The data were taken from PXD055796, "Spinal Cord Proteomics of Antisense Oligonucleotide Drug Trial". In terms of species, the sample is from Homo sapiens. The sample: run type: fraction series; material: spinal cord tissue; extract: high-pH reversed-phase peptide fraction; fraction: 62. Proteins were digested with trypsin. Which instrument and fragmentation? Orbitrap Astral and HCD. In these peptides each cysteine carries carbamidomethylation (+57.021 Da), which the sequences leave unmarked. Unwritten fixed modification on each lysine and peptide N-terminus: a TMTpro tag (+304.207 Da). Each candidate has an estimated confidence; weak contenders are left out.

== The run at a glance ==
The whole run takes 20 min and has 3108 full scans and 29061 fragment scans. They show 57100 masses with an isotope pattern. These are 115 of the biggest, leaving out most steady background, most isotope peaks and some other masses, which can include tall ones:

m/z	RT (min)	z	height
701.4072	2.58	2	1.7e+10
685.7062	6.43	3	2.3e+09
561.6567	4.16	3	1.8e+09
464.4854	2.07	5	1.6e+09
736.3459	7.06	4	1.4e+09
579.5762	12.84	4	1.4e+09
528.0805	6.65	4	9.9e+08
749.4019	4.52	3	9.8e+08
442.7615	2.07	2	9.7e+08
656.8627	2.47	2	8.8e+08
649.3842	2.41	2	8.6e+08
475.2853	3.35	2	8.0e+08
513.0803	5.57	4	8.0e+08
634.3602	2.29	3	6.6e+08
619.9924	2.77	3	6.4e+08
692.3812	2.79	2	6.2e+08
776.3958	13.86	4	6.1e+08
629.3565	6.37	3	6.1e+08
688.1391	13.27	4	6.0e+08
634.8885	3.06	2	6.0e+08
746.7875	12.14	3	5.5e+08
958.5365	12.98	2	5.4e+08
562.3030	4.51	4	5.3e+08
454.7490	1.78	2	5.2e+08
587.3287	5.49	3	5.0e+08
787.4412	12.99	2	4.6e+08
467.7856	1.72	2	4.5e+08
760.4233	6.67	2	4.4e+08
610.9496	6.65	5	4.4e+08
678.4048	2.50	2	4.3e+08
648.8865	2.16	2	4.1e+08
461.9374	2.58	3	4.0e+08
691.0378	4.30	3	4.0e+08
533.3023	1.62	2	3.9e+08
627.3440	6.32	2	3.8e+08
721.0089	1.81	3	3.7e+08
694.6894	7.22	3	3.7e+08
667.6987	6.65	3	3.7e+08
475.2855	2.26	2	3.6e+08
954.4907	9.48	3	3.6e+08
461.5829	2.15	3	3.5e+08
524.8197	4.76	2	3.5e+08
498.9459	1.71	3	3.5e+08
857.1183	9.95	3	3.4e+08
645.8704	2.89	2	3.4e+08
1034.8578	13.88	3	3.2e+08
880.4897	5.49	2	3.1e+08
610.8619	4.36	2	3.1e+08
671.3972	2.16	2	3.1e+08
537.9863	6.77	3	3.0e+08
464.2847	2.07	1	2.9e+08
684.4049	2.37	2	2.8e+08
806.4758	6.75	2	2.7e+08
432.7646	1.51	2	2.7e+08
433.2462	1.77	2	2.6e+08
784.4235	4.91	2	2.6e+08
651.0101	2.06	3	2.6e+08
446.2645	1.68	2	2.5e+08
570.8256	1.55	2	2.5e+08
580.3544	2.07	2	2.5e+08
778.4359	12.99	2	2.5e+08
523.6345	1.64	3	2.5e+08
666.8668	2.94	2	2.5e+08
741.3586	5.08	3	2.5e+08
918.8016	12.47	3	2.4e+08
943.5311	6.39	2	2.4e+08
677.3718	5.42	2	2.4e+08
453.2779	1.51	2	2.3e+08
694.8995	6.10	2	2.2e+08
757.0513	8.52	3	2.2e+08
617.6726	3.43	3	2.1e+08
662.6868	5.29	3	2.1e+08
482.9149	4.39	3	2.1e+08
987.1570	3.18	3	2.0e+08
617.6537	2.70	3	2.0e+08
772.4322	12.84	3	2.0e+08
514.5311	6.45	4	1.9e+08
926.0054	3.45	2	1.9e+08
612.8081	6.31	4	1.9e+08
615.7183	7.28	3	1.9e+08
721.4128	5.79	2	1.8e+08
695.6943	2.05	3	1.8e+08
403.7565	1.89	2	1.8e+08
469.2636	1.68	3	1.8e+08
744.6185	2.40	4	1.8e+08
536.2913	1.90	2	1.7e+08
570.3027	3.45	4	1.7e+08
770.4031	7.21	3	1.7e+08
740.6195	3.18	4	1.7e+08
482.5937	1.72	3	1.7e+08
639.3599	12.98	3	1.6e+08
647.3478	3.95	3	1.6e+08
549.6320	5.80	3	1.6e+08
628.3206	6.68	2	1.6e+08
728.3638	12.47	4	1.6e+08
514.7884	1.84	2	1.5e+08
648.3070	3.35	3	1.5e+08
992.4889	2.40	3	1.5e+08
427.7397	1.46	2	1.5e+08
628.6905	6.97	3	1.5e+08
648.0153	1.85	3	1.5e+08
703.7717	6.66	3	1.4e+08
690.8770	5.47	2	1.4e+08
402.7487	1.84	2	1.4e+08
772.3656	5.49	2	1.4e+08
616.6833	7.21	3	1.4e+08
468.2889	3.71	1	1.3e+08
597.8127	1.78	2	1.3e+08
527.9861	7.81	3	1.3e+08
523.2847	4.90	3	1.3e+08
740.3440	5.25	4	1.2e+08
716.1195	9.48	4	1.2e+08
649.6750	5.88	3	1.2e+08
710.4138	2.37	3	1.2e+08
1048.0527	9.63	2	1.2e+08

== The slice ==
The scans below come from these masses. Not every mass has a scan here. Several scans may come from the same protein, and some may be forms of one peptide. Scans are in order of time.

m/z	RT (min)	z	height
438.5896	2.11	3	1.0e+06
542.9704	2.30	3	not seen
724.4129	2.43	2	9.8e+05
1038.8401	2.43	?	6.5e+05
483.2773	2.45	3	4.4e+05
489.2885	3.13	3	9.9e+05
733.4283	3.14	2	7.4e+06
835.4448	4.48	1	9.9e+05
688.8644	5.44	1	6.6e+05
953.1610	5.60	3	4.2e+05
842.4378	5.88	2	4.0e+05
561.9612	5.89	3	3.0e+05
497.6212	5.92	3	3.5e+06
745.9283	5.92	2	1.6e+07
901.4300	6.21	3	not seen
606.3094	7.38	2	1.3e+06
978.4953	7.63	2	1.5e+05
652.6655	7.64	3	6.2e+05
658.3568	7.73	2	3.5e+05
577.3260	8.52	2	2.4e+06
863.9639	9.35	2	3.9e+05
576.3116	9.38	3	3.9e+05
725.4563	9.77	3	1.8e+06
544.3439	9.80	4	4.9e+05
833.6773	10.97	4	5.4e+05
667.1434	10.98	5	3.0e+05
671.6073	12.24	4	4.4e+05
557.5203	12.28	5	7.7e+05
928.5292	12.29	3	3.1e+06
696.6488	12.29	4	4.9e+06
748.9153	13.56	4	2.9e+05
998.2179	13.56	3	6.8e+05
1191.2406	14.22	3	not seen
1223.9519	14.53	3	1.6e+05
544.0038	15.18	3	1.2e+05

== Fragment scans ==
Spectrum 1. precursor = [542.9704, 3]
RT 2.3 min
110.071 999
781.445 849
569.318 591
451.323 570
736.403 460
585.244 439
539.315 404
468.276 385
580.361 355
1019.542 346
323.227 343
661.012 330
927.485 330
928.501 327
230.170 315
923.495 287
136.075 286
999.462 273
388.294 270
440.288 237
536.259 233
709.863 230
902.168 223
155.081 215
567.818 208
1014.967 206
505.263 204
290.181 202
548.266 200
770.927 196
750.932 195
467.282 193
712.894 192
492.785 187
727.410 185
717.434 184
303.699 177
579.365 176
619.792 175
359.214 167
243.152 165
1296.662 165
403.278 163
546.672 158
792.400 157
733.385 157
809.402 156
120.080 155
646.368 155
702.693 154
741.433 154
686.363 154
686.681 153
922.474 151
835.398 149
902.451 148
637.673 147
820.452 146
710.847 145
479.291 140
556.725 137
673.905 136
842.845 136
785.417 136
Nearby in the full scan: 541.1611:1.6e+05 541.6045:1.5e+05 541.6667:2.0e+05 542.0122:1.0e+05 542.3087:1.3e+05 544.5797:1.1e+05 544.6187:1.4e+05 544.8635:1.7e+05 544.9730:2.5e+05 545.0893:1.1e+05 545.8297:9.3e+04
ID: YALEEHEK
Assignment confidence: 0.99
Peaks accounted for:
110.071: imm. H
136.075: imm. Y
359.214: y3++
440.288: a1
451.323: y1
468.276: b1
539.315: b2
580.361: y2
781.445: b4

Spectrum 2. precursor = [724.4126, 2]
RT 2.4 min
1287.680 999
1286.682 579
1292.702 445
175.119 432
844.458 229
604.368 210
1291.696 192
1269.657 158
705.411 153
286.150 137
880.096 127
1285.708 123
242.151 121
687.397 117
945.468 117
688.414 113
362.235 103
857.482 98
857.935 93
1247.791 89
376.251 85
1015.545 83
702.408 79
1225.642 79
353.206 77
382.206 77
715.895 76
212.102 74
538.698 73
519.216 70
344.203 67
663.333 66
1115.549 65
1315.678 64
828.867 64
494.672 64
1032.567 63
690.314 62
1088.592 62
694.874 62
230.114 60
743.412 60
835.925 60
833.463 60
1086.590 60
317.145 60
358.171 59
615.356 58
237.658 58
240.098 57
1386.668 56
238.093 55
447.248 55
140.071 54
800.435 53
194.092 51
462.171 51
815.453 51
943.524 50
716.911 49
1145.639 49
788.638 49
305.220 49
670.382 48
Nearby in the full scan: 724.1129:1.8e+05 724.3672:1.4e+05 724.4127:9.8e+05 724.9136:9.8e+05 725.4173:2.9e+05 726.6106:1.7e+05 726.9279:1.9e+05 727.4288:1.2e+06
ID: GELTQQALQR
Assignment confidence: 0.99
Peaks accounted for:
175.119: y1
286.150: y2-NH3
358.171: int TQQ
362.235: b1
604.368: b3
615.356: y5
687.397: b4-H2O
705.411: b4
715.895: parent-NH3++
743.412: y6
815.453: b5-H2O
833.463: b5
844.458: y7
943.524: b6-H2O
1015.545: b7-NH3
1032.567: b7
1086.590: y9
1145.639: b8

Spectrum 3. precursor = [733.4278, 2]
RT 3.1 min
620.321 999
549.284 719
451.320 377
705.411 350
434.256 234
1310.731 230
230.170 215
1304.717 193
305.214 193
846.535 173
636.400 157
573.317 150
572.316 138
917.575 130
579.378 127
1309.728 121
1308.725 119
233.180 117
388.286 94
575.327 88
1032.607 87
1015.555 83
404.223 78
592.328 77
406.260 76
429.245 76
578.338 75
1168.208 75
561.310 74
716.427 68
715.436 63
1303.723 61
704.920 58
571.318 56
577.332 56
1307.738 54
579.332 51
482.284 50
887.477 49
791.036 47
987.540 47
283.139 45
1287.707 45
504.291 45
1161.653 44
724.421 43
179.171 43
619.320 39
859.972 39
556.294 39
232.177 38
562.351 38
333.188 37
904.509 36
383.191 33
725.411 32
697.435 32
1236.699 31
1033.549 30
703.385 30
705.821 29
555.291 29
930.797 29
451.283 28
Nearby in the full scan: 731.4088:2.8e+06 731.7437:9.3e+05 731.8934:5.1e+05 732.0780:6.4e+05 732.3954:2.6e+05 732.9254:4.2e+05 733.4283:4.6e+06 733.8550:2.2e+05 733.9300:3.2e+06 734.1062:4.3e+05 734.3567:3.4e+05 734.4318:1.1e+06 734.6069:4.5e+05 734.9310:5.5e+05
ID: EDALPGQK
Assignment confidence: 0.99
Peaks accounted for:
283.139: int PGQ
305.214: tag ion
406.260: a1
434.256: b1
451.320: y1
549.284: b2
562.351: y2-NH3
579.378: y2
592.328: a3
620.321: b3
636.400: y3
716.427: y4-NH3
724.421: parent-H2O++
846.535: y5
887.477: b6
917.575: y6
1032.607: y7

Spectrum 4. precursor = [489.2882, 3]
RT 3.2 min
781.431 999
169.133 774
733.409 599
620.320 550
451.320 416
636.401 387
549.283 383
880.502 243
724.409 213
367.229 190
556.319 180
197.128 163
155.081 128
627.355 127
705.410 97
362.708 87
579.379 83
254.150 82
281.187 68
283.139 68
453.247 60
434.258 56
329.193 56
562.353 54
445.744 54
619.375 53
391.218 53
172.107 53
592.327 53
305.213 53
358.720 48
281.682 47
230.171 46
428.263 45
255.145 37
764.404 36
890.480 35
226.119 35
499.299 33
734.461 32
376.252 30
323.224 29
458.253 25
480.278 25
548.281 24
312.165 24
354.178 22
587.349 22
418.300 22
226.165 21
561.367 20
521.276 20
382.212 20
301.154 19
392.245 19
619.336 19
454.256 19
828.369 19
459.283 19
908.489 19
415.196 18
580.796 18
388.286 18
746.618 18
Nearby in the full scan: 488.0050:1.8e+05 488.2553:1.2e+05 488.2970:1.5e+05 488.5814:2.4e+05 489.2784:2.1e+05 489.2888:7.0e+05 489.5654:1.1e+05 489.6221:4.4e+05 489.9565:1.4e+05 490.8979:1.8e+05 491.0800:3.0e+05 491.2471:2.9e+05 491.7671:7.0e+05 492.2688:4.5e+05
The same neutral mass as scan 3, in a different charge state and at about the same time. Shared peaks include scan 3's b1, b2, b3, y1, y2 and y3.
ID: EDALPGQK
Assignment confidence: 0.99
Peaks accounted for:
155.081: int PG
226.165: y1++
281.682: y2-NH3++
283.139: int PGQ
305.213: tag ion
358.720: y4-NH3++
367.229: y4++
434.258: b1
451.320: y1
549.283: b2
561.367: y2-H2O
562.353: y2-NH3
579.379: y2
592.327: a3
619.375: y3-NH3
620.320: b3
636.401: y3
705.410: a4
733.409: b4

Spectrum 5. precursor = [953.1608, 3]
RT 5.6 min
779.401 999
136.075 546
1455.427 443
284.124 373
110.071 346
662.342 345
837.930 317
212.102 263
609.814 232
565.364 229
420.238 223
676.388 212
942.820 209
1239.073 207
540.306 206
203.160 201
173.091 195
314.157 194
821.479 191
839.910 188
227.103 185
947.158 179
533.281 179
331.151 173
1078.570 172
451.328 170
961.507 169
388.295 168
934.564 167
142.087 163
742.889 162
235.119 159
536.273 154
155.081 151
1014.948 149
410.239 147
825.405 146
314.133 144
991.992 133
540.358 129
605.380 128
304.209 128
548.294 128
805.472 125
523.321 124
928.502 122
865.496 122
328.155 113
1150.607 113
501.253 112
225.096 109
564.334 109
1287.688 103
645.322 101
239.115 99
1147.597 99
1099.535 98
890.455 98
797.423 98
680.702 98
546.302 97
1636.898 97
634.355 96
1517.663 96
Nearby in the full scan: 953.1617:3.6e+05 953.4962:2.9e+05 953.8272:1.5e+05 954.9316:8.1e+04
ID: TANLTGTDSPETDASASLQQNK
Assignment confidence: 0.90
Peaks accounted for:
565.364: y2
676.388: y3-NH3
805.472: b5
821.479: y4
837.930: y13-H2O++
890.455: y14++
934.564: y5
947.158: parent-H2O+++
1078.570: b8
1147.597: b9-H2O

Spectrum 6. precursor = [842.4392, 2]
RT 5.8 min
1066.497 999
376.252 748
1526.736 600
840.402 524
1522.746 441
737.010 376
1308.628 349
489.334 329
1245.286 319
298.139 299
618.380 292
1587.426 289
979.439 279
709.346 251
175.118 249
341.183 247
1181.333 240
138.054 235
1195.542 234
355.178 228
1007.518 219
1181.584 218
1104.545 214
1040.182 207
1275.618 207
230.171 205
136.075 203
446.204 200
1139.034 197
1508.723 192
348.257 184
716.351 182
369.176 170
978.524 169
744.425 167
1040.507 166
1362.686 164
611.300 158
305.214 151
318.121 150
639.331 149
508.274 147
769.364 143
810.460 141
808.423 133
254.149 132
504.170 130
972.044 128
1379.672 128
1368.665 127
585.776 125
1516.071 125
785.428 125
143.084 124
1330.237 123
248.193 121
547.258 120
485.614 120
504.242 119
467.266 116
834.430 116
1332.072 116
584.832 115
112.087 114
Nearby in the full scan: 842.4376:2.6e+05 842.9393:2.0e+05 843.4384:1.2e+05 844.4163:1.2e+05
ID: ALEPEAASIYCR
Assignment confidence: 0.99
Peaks accounted for:
112.087: imm. R-NH3
136.075: imm. Y
175.118: y1
298.139: int PEA
305.214: tag ion
318.121: y2-NH3
348.257: a1
369.176: int PEAA
376.252: b1
489.334: b2
611.300: y4
618.380: b3
769.364: y6
840.402: y7
1066.497: y9
1195.542: y10
1308.628: y11

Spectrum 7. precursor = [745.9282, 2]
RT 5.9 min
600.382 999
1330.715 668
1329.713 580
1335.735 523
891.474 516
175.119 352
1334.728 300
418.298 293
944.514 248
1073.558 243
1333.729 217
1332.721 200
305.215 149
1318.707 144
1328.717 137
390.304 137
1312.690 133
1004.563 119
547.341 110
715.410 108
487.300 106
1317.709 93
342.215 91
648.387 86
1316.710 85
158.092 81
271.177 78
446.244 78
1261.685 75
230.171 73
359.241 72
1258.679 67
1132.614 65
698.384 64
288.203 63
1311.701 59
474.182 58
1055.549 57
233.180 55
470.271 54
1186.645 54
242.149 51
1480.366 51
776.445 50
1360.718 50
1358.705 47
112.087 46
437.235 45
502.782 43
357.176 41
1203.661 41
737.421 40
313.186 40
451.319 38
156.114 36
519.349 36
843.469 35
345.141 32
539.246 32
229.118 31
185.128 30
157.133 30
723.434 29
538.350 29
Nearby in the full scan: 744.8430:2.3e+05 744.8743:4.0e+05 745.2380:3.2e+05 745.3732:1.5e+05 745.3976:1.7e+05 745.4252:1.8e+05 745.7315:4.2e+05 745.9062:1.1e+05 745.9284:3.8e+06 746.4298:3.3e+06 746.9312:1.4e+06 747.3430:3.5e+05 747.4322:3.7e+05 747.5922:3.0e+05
ID: IETQDIQALR
Assignment confidence: 0.99
Peaks accounted for:
112.087: imm. R-NH3
157.133: int AL-CO
158.092: y1-NH3
175.119: y1
185.128: int AL
229.118: int DI
242.149: int IQ
271.177: y2-NH3
288.203: y2
305.215: tag ion
313.186: int IQA
342.215: y3-NH3
345.141: int TQD
357.176: int QDI
359.241: y3
390.304: a1
418.298: b1
470.271: y4-NH3
474.182: int ETQD
487.300: y4
519.349: a2
547.341: b2
600.382: y5
648.387: b3
698.384: y6-NH3
715.410: y6
737.421: parent-NH3++
776.445: b4
843.469: y7
891.474: b5
944.514: y8
1004.563: b6
1055.549: y9-H2O
1073.558: y9
1132.614: b7
1203.661: b8

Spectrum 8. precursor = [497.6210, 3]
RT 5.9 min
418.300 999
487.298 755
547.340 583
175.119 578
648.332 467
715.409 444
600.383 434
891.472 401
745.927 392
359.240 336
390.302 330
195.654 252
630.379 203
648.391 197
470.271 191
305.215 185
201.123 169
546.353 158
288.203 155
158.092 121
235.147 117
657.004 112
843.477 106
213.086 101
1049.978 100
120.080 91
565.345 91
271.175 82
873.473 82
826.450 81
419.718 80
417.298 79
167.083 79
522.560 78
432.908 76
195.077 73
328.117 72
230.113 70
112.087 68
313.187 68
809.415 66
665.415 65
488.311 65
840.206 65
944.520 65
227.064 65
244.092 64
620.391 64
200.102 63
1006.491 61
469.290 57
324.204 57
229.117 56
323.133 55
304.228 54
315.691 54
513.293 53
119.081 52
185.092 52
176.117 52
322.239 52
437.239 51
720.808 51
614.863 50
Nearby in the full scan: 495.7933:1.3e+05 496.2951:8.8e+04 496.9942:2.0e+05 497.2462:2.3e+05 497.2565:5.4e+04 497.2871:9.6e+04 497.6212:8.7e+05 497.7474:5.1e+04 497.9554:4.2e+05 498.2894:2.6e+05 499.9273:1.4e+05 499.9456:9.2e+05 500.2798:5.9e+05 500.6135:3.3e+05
The same neutral mass as scan 7, in a different charge state and at about the same time. Shared peaks include scan 7's b5, y1, y2, y3, y4, y5, y6 and y8.
ID: IETQDIQALR
Assignment confidence: 0.99
Peaks accounted for:
112.087: imm. R-NH3
158.092: y1-NH3
175.119: y1
200.102: int QA
201.123: int DI-CO
229.117: int DI
230.113: int TQ
244.092: int QD
271.175: y2-NH3
288.203: y2
305.215: tag ion
313.187: int IQA
359.240: y3
390.302: a1
418.300: b1
469.290: y4-H2O
470.271: y4-NH3
487.298: y4
547.340: b2
600.383: y5
620.391: a3
630.379: b3-H2O
648.391: b3
715.409: y6
745.927: parent++
891.472: b5
944.520: y8

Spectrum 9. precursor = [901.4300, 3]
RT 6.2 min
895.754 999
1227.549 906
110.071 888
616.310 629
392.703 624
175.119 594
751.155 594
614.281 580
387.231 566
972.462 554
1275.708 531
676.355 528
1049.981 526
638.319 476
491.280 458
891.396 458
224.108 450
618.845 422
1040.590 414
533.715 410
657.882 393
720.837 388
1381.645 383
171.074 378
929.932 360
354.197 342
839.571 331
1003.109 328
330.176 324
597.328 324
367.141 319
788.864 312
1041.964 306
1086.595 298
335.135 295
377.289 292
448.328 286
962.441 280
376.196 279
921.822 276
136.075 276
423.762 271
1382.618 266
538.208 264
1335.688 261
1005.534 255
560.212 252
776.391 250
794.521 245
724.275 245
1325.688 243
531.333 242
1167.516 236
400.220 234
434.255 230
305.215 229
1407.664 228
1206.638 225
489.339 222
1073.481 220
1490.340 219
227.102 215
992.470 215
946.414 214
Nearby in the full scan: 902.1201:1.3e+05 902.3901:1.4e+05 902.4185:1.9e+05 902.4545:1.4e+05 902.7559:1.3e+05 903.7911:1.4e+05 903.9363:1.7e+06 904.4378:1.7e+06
ID: EWYYGN(deam)VTRHQAECALNER selected as M+1
Assignment confidence: 0.50
Alternative assignments: other - 0.50
Peaks accounted for:
110.071: imm. H
136.075: imm. Y
175.119: y1
305.215: tag ion
434.255: b1
614.281: y10++
891.396: y7
962.441: y8
1041.964: b14-NH3++
1073.481: y9-NH3
1227.549: y10

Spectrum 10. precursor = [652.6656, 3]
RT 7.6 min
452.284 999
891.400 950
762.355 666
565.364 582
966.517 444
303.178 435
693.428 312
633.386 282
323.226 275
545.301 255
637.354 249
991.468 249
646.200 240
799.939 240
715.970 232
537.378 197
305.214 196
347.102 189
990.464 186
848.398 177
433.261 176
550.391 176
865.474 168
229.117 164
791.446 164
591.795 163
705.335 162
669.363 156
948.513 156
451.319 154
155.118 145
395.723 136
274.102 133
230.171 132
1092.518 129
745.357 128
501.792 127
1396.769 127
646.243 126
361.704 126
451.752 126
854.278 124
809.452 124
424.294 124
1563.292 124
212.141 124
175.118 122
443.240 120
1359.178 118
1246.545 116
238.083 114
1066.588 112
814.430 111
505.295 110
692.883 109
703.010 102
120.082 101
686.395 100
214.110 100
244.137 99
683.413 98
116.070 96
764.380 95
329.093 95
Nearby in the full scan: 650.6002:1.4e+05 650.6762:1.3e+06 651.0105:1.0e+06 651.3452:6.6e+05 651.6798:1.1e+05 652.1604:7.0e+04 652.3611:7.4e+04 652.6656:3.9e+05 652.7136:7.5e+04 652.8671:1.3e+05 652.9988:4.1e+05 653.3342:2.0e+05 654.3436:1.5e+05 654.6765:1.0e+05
ID: FLQDGTVEGCLEQR
Assignment confidence: 0.99
Peaks accounted for:
120.082: imm. F
175.118: y1
229.117: int VE
274.102: int DGT
303.178: y2
305.214: tag ion
329.093: int EGC-H2O
347.102: int EGC
424.294: a1
452.284: b1
537.378: a2
545.301: y4
565.364: b2
693.428: b3
705.335: y5
762.355: y6
865.474: b5
891.400: y7
948.513: b6-H2O
966.517: b6
990.464: y8
1246.545: y11-NH3

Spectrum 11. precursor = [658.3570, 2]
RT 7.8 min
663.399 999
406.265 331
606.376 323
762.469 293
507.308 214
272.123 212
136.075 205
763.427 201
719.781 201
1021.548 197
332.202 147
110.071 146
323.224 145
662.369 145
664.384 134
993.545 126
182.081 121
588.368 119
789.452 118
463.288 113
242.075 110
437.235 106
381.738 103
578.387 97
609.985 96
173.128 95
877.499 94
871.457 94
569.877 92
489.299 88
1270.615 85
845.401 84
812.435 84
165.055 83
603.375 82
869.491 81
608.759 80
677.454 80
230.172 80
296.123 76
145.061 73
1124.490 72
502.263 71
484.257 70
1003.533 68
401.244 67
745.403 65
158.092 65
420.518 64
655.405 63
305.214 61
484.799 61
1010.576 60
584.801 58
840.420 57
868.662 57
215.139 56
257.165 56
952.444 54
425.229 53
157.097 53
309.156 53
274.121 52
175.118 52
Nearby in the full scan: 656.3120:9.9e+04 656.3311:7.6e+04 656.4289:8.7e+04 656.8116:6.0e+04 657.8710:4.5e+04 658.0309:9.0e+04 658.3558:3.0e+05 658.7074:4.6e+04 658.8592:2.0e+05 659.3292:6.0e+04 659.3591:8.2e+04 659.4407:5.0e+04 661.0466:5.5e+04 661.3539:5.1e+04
ID: TTVGVDGSLY
Assignment confidence: 0.99
Peaks accounted for:
136.075: imm. Y
145.061: int GS
157.097: int VG
182.081: y1
272.123: int GVD
305.214: tag ion
406.265: b1
489.299: b2-H2O
507.308: b2
578.387: a3
588.368: b3-H2O
606.376: b3
663.399: b4
762.469: b5
877.499: b6
1003.533: b8-H2O
1021.548: b8

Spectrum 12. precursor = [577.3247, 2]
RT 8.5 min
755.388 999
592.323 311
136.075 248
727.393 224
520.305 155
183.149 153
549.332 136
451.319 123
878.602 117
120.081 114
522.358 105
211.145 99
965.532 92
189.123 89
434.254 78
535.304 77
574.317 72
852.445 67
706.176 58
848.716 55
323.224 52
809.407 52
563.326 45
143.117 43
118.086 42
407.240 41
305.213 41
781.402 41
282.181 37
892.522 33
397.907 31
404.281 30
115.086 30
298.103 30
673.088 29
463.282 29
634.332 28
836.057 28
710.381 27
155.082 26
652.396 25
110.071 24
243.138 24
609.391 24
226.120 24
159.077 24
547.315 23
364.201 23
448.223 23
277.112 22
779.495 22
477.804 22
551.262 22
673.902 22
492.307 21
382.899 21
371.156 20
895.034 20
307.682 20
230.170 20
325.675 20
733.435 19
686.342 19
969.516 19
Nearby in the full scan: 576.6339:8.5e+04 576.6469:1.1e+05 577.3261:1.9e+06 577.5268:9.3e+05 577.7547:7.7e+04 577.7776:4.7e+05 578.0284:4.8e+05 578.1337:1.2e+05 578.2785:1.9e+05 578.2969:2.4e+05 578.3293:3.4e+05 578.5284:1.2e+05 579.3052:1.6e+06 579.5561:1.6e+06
ID: ETGYPLAV
Assignment confidence: 0.99
Peaks accounted for:
118.086: y1
136.075: imm. Y
159.077: int TG
183.149: int PL-CO
189.123: y2
211.145: int PL
282.181: int PLA
305.213: tag ion
434.254: b1
535.304: b2
574.317: b3-H2O
592.323: b3
727.393: a4
755.388: b4
852.445: b5
965.532: b6

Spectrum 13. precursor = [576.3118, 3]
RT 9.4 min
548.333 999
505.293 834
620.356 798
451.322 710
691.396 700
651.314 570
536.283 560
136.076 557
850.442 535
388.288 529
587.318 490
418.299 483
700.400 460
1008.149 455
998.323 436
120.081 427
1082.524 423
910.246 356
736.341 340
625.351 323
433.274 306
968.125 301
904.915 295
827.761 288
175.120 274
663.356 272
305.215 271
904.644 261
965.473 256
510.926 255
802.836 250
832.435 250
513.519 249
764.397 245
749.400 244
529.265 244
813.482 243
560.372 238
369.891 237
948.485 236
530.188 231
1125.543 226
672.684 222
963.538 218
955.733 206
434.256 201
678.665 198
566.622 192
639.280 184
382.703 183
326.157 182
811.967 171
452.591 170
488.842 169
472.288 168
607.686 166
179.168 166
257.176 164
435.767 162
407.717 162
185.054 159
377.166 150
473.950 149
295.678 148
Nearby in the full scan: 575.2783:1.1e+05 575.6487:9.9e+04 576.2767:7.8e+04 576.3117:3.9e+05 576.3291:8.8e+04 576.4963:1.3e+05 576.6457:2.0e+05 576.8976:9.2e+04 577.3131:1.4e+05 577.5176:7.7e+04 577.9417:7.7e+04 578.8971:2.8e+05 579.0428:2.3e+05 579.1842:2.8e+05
ID: LSDETLIDIM(ox)TR
Assignment confidence: 0.99
Peaks accounted for:
175.120: y1
305.215: tag ion
326.157: y5++
382.703: y6++
418.299: b1
472.288: y4-CH4SO
536.283: y4
587.318: y5-CH4SO
620.356: b3
651.314: y5
700.400: y6-CH4SO
749.400: b4
764.397: y6
813.482: y7-CH4SO
832.435: b5-H2O
850.442: b5
963.538: b6

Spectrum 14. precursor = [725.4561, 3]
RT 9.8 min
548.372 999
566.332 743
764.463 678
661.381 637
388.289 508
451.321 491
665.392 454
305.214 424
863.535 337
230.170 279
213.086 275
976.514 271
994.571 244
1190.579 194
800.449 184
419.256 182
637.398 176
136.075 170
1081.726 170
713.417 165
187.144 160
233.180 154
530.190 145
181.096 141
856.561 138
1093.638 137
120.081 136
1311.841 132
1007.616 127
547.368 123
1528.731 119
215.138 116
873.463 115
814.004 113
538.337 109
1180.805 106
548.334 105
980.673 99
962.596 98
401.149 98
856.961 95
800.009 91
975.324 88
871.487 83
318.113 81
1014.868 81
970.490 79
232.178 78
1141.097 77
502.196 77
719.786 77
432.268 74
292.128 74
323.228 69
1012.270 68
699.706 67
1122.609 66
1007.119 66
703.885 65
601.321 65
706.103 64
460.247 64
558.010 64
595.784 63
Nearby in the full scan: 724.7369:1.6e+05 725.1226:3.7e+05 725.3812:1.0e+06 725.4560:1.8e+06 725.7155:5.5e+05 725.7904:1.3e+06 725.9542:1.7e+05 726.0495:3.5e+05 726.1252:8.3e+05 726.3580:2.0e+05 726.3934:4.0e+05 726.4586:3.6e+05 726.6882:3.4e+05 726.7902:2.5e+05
ID: NFVVVMVTKPK
Assignment confidence: 0.99
Peaks accounted for:
120.081: imm. F
305.214: tag ion
419.256: b1
451.321: y1
538.337: a2
548.372: y2
566.332: b2
637.398: a3
665.392: b3
719.786: parent-NH3+++
764.463: b4
814.004: b9++
863.535: b5
980.673: y3
994.571: b6
1081.726: y4
1093.638: b7
1180.805: y5
1311.841: y6

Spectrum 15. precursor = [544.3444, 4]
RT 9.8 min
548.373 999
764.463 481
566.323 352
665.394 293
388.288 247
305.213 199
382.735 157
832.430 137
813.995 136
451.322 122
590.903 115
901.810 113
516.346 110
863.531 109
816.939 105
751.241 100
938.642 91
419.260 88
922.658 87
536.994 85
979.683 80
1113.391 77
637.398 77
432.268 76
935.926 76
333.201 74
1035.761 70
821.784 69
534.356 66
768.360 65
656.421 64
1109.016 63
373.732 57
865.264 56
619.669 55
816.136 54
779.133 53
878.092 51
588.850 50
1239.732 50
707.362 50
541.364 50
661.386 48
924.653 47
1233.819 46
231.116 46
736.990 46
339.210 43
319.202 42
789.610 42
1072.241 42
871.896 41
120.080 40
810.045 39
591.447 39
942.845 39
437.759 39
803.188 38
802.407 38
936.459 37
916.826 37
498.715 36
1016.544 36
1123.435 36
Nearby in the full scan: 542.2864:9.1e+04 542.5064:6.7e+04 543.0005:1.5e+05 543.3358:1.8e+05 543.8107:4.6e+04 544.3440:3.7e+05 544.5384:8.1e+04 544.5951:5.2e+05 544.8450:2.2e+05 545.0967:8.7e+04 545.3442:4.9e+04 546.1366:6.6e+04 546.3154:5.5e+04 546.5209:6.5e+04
The same neutral mass as scan 14, at another charge and at about the same time. Recurring here: that scan's b1, b2, b3, b4, b5, b9++, y1 and y2.
ID: NFVVVMVTKPK
Assignment confidence: 0.99
Peaks accounted for:
120.080: imm. F
231.116: int VM
305.213: tag ion
419.260: b1
451.322: y1
516.346: int TK-H2O
534.356: int TK
541.364: y4++
548.373: y2
566.323: b2
590.903: y5++
637.398: a3
656.421: y6++
665.394: b3
764.463: b4
813.995: b9++
863.531: b5

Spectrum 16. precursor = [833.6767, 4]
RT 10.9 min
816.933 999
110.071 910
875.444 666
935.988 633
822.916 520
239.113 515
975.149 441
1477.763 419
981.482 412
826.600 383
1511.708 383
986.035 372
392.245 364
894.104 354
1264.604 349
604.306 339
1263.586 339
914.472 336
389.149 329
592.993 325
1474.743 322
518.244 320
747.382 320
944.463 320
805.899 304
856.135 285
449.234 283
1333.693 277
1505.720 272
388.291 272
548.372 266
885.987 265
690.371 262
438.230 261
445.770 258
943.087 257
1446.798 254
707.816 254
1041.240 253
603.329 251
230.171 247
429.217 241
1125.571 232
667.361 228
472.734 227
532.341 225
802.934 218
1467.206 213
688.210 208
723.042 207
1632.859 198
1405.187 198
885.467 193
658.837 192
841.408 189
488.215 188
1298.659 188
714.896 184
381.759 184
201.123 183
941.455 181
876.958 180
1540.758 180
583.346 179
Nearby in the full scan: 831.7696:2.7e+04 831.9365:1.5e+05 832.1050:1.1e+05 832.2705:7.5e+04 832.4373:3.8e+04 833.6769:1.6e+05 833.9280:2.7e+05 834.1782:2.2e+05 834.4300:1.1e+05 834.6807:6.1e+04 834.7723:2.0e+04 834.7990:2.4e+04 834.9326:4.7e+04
ID: SPEEQCLDVVTHWIQEGEEGRPK
Assignment confidence: 0.99
Peaks accounted for:
110.071: imm. H
389.149: int CLD
392.245: b1
445.770: y5++
488.215: int CLDV
548.372: y2
603.329: y8++
658.837: y9-NH3++
667.361: y9++
690.371: y15+++
714.896: y10-H2O++
747.382: b4
816.933: y11++
841.408: b12-H2O++
875.444: b5
876.958: y12-NH3++
885.467: y12++
935.988: y13++
1263.586: b8
1333.693: y9
1446.798: y10
1632.859: y11

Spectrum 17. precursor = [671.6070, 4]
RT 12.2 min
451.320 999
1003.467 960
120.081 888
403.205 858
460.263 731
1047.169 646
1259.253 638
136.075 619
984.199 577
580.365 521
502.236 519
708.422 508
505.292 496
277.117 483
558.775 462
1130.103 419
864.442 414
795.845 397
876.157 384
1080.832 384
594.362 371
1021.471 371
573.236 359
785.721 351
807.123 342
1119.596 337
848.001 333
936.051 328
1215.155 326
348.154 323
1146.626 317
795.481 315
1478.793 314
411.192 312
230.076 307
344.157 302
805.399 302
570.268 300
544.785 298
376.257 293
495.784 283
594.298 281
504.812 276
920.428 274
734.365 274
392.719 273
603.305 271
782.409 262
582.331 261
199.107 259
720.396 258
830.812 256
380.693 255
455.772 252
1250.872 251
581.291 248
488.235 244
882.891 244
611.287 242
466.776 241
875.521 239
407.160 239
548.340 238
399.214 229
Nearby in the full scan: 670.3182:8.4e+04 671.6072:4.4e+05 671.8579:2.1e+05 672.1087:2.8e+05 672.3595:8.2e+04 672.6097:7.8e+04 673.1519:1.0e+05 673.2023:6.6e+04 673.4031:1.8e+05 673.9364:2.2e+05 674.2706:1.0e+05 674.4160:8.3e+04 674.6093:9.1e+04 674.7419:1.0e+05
ID: AEDNADTLALVFEAPNQEK
Assignment confidence: 0.99
Peaks accounted for:
120.081: imm. F
348.154: int FEA
376.257: b1
451.320: y1
460.263: y5++
495.784: y6++
505.292: b2
580.365: y2
708.422: y3
734.365: b4
805.399: b5
920.428: b6
1003.467: b7-H2O
1021.471: b7
1119.596: y7
1478.793: y10

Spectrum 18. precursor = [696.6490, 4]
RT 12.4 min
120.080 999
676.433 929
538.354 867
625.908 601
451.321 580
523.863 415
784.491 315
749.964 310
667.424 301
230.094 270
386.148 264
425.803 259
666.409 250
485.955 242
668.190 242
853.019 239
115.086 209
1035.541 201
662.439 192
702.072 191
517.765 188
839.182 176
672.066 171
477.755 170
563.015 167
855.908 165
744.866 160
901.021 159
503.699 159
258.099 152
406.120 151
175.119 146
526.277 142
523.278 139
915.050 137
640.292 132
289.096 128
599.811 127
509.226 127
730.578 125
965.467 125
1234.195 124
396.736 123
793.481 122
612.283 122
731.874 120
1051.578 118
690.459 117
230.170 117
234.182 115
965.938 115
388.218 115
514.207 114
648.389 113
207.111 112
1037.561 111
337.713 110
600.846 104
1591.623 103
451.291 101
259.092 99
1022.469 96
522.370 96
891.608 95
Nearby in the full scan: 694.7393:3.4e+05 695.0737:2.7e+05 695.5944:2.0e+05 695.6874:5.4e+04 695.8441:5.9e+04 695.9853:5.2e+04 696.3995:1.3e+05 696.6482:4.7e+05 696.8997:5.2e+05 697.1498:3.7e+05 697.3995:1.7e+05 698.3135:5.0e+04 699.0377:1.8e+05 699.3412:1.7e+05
ID: KLPVGFTFSFPCQQSK
Assignment confidence: 0.99
Peaks accounted for:
120.080: imm. F
289.096: int CQ
386.148: int PCQ
425.803: b2++
451.321: y1
477.755: y5++
514.207: int PCQQ
517.765: y6-NH3++
523.863: b4++
526.277: y6++
538.354: y2
599.811: y7++
625.908: b6++
666.409: y3
667.424: b7-H2O++
676.433: b7++
749.964: b8++
793.481: b9++

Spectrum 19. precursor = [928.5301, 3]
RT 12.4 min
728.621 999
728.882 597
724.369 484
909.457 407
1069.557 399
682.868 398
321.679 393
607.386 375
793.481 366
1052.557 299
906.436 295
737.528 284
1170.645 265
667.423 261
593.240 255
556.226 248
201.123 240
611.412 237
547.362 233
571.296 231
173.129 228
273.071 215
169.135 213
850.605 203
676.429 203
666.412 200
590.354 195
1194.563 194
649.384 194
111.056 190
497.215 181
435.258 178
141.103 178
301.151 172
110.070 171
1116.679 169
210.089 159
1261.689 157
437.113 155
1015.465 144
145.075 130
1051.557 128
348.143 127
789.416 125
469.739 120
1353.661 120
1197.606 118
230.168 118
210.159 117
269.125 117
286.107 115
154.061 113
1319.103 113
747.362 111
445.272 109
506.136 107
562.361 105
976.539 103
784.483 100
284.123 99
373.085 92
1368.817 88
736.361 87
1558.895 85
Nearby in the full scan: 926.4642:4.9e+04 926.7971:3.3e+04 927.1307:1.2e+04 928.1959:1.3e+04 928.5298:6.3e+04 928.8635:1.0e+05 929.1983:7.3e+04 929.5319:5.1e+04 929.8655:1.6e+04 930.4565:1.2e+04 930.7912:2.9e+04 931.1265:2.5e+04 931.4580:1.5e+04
The same neutral mass as scan 18, at another charge and at about the same time. Shared peaks include scan 18's b7++, b9++ and y3.
ID: KLPVGFTFSFPCQQSK
Assignment confidence: 0.90
Peaks accounted for:
649.384: y3-NH3
666.412: y3
667.423: b7-H2O++
676.429: b7++
737.528: b1
784.483: b9-H2O++
793.481: b9++
850.605: b2
1051.557: y6

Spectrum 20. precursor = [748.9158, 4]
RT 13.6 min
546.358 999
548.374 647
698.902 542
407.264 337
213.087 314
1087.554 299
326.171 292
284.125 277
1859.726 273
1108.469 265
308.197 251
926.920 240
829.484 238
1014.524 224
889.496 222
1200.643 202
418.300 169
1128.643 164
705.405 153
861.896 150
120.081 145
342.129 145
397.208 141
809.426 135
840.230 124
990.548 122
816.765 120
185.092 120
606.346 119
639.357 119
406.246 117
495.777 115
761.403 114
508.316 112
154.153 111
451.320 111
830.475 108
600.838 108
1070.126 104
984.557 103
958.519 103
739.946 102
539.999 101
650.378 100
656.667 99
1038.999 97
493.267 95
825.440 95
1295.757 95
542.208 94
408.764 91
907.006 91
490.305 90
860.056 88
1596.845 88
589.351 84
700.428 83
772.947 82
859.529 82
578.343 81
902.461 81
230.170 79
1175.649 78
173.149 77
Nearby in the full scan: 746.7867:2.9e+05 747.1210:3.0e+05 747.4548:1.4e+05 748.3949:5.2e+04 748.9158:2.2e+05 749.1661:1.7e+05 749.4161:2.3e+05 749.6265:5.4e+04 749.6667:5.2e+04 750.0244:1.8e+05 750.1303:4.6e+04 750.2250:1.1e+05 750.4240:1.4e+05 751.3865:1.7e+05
ID: LQPGEEELPDIAPPLVTPDEPK
Assignment confidence: 0.99
Peaks accounted for:
284.125: int PGE
308.197: int PPL
326.171: int LPD
342.129: int PDE
397.208: int PDIA
407.264: int PPLV
418.300: b1
451.320: y1
495.777: y6++
508.316: int PPLVT
542.208: int PGEEE
546.358: b2
548.374: y2
650.378: y9++
698.902: y10++
700.428: b4
829.484: b5
889.496: y5
958.519: b6
990.548: y6
1087.554: b7
1200.643: b8
1596.845: b12

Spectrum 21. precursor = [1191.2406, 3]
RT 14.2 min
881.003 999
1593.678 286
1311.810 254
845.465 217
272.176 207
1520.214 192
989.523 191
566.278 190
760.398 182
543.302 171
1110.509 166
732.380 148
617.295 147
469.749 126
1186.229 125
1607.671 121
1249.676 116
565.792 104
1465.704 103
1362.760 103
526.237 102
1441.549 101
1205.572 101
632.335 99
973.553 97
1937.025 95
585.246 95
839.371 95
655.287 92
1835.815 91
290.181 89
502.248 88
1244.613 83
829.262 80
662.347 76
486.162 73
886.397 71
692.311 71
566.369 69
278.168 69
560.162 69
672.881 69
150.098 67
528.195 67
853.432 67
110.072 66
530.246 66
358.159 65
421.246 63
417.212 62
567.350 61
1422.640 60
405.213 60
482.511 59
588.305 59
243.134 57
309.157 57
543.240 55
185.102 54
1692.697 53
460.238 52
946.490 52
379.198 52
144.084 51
ID: DAPSGIGSIFLSASELEDGSEEMGQGAVSSSPR
Assignment confidence: 0.90
Peaks accounted for:
272.176: y2
358.159: int LED
405.213: int GSIF
530.246: y11-NH3++
632.335: y6
732.380: b5
760.398: y8
845.465: b6
989.523: b8
1205.572: y12
1249.676: b10
1362.760: b11
1593.678: y16
1835.815: y18

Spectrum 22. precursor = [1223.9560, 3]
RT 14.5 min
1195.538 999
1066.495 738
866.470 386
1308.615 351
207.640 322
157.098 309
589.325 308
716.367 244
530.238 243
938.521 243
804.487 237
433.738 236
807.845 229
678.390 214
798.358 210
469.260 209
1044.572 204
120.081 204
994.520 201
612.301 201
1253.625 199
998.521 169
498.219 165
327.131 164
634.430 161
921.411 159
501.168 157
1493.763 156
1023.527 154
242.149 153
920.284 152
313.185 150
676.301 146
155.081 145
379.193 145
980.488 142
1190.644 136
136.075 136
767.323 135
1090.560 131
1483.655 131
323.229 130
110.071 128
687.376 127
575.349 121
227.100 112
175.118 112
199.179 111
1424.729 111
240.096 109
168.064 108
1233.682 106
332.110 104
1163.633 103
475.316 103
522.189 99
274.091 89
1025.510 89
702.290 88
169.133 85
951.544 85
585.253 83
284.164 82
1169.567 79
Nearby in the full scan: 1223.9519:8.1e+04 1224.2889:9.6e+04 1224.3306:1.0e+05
ID: QAAYQAGLASPEN(deam)SEQLIIALEPEAASIYCR selected as M+1
Assignment confidence: 0.50
Alternative assignments: QAAYQAGLASPENSEQLIIALEPEAASIYCR selected as M+2 - 0.30; QAAYQAGLASPENSEQ(deam)LIIALEPEAASIYCR selected as M+1 - 0.15
The 1 Da shift has two readings: isotope or deamidation.
Fragments explained for the leading candidate:
136.075: imm. Y
175.118: y1
242.149: int AGL
313.185: int AGLA
332.110: int EN(deam)S
498.219: y3
575.349: b3
866.470: b5
994.520: b7
1023.527: y18-NH3++
1066.495: y9
1195.538: y10
1308.615: y11

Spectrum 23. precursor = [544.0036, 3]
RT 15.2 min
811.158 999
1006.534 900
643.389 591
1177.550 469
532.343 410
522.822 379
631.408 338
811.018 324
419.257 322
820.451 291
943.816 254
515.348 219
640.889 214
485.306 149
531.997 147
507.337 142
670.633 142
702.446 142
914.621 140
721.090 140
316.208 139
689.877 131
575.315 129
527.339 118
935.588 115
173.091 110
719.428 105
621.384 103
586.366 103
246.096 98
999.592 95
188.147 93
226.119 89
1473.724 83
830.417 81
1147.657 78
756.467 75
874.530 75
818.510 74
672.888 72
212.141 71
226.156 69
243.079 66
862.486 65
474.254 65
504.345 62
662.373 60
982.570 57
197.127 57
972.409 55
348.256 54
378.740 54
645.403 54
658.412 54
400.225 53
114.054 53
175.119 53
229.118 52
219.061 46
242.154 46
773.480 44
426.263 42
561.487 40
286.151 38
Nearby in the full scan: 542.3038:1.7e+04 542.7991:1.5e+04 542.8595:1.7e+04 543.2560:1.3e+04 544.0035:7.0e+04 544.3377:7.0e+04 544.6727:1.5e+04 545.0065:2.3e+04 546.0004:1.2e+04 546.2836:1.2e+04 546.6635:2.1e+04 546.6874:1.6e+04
ID: NLVAATLGAILNR
Assignment confidence: 0.99
Peaks accounted for:
175.119: y1
378.740: y7++
419.257: b1
504.345: a2
532.343: b2
586.366: y5
631.408: b3
643.389: y6
702.446: b4
756.467: y7
773.480: b5
874.530: b6
982.570: y10-NH3
999.592: y10

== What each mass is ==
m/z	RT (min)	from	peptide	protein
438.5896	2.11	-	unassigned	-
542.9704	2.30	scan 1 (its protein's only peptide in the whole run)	YALEEHEK	UNC13B (rests on one peptide)
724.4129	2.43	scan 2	GELTQQALQR	PARD3B
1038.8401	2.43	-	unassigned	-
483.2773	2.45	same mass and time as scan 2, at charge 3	GELTQQALQR	PARD3B
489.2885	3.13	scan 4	EDALPGQK	BSG
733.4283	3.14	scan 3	EDALPGQK	BSG
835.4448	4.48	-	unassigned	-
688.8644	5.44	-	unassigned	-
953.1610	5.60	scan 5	TANLTGTDSPETDASASLQQNK	PARD3B
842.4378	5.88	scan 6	ALEPEAASIYCR	HSPA12A
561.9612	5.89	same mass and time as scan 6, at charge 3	ALEPEAASIYCR	HSPA12A
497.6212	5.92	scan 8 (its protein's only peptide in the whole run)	IETQDIQALR	ME2 (rests on one peptide)
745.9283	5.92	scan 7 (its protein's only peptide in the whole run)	IETQDIQALR	ME2 (rests on one peptide)
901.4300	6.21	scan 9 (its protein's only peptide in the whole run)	EWYYGN(deam)VTRHQAECALNER selected as M+1 (only a guess)	NCK2, if the peptide is right (rests on one peptide)
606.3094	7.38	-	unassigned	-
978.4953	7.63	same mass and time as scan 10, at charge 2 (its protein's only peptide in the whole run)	FLQDGTVEGCLEQR	C2CD5 (rests on one peptide)
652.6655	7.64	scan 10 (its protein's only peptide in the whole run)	FLQDGTVEGCLEQR	C2CD5 (rests on one peptide)
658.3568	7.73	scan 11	TTVGVDGSLY	HK1
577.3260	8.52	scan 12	ETGYPLAV	USP5
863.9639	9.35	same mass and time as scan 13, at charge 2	LSDETLIDIM(ox)TR	HK1
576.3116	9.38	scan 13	LSDETLIDIM(ox)TR	HK1
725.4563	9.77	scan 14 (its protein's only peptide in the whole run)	NFVVVMVTKPK	RAD23B (rests on one peptide)
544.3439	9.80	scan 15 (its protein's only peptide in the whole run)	NFVVVMVTKPK	RAD23B (rests on one peptide)
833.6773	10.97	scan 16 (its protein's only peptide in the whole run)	SPEEQCLDVVTHWIQEGEEGRPK	PLAUR (rests on one peptide)
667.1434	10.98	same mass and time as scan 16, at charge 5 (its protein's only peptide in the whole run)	SPEEQCLDVVTHWIQEGEEGRPK	PLAUR (rests on one peptide)
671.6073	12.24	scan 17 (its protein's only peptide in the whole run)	AEDNADTLALVFEAPNQEK	PCNA (rests on one peptide)
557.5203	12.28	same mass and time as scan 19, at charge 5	KLPVGFTFSFPCQQSK	HK1
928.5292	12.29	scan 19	KLPVGFTFSFPCQQSK	HK1
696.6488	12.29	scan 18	KLPVGFTFSFPCQQSK	HK1
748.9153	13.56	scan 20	LQPGEEELPDIAPPLVTPDEPK	USP5
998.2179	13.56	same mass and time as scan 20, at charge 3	LQPGEEELPDIAPPLVTPDEPK	USP5
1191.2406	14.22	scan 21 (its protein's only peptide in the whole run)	DAPSGIGSIFLSASELEDGSEEMGQGAVSSSPR	IFIT3 (rests on one peptide)
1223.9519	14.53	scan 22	QAAYQAGLASPEN(deam)SEQLIIALEPEAASIYCR selected as M+1 (uncertain)	HSPA12A
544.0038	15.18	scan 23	NLVAATLGAILNR	HK1

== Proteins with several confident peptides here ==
- Scans 2 and 5: 2 peptides of Partitioning defective 3 homolog B (PARD3B, Q8TEW8). These scans cover residues 24-33 and 330-351 of its 1205 residues.
- Scans 6 and 22: 2 peptides of Heat shock 70 kDa protein 12A (HSPA12A, O43301). These scans cover residues 217-247 of its 675 residues.
- Scans 11, 13, 18, 19 and 23: 4 peptides of Hexokinase-1 (HK1, P19367). These scans cover residues 31-42, 147-162, 384-396 and 408-417 of its 917 residues.
- Scans 12 and 20: 2 peptides of Ubiquitin carboxyl-terminal hydrolase 5 (USP5, P45974). These scans cover residues 239-246 and 607-628 of its 858 residues.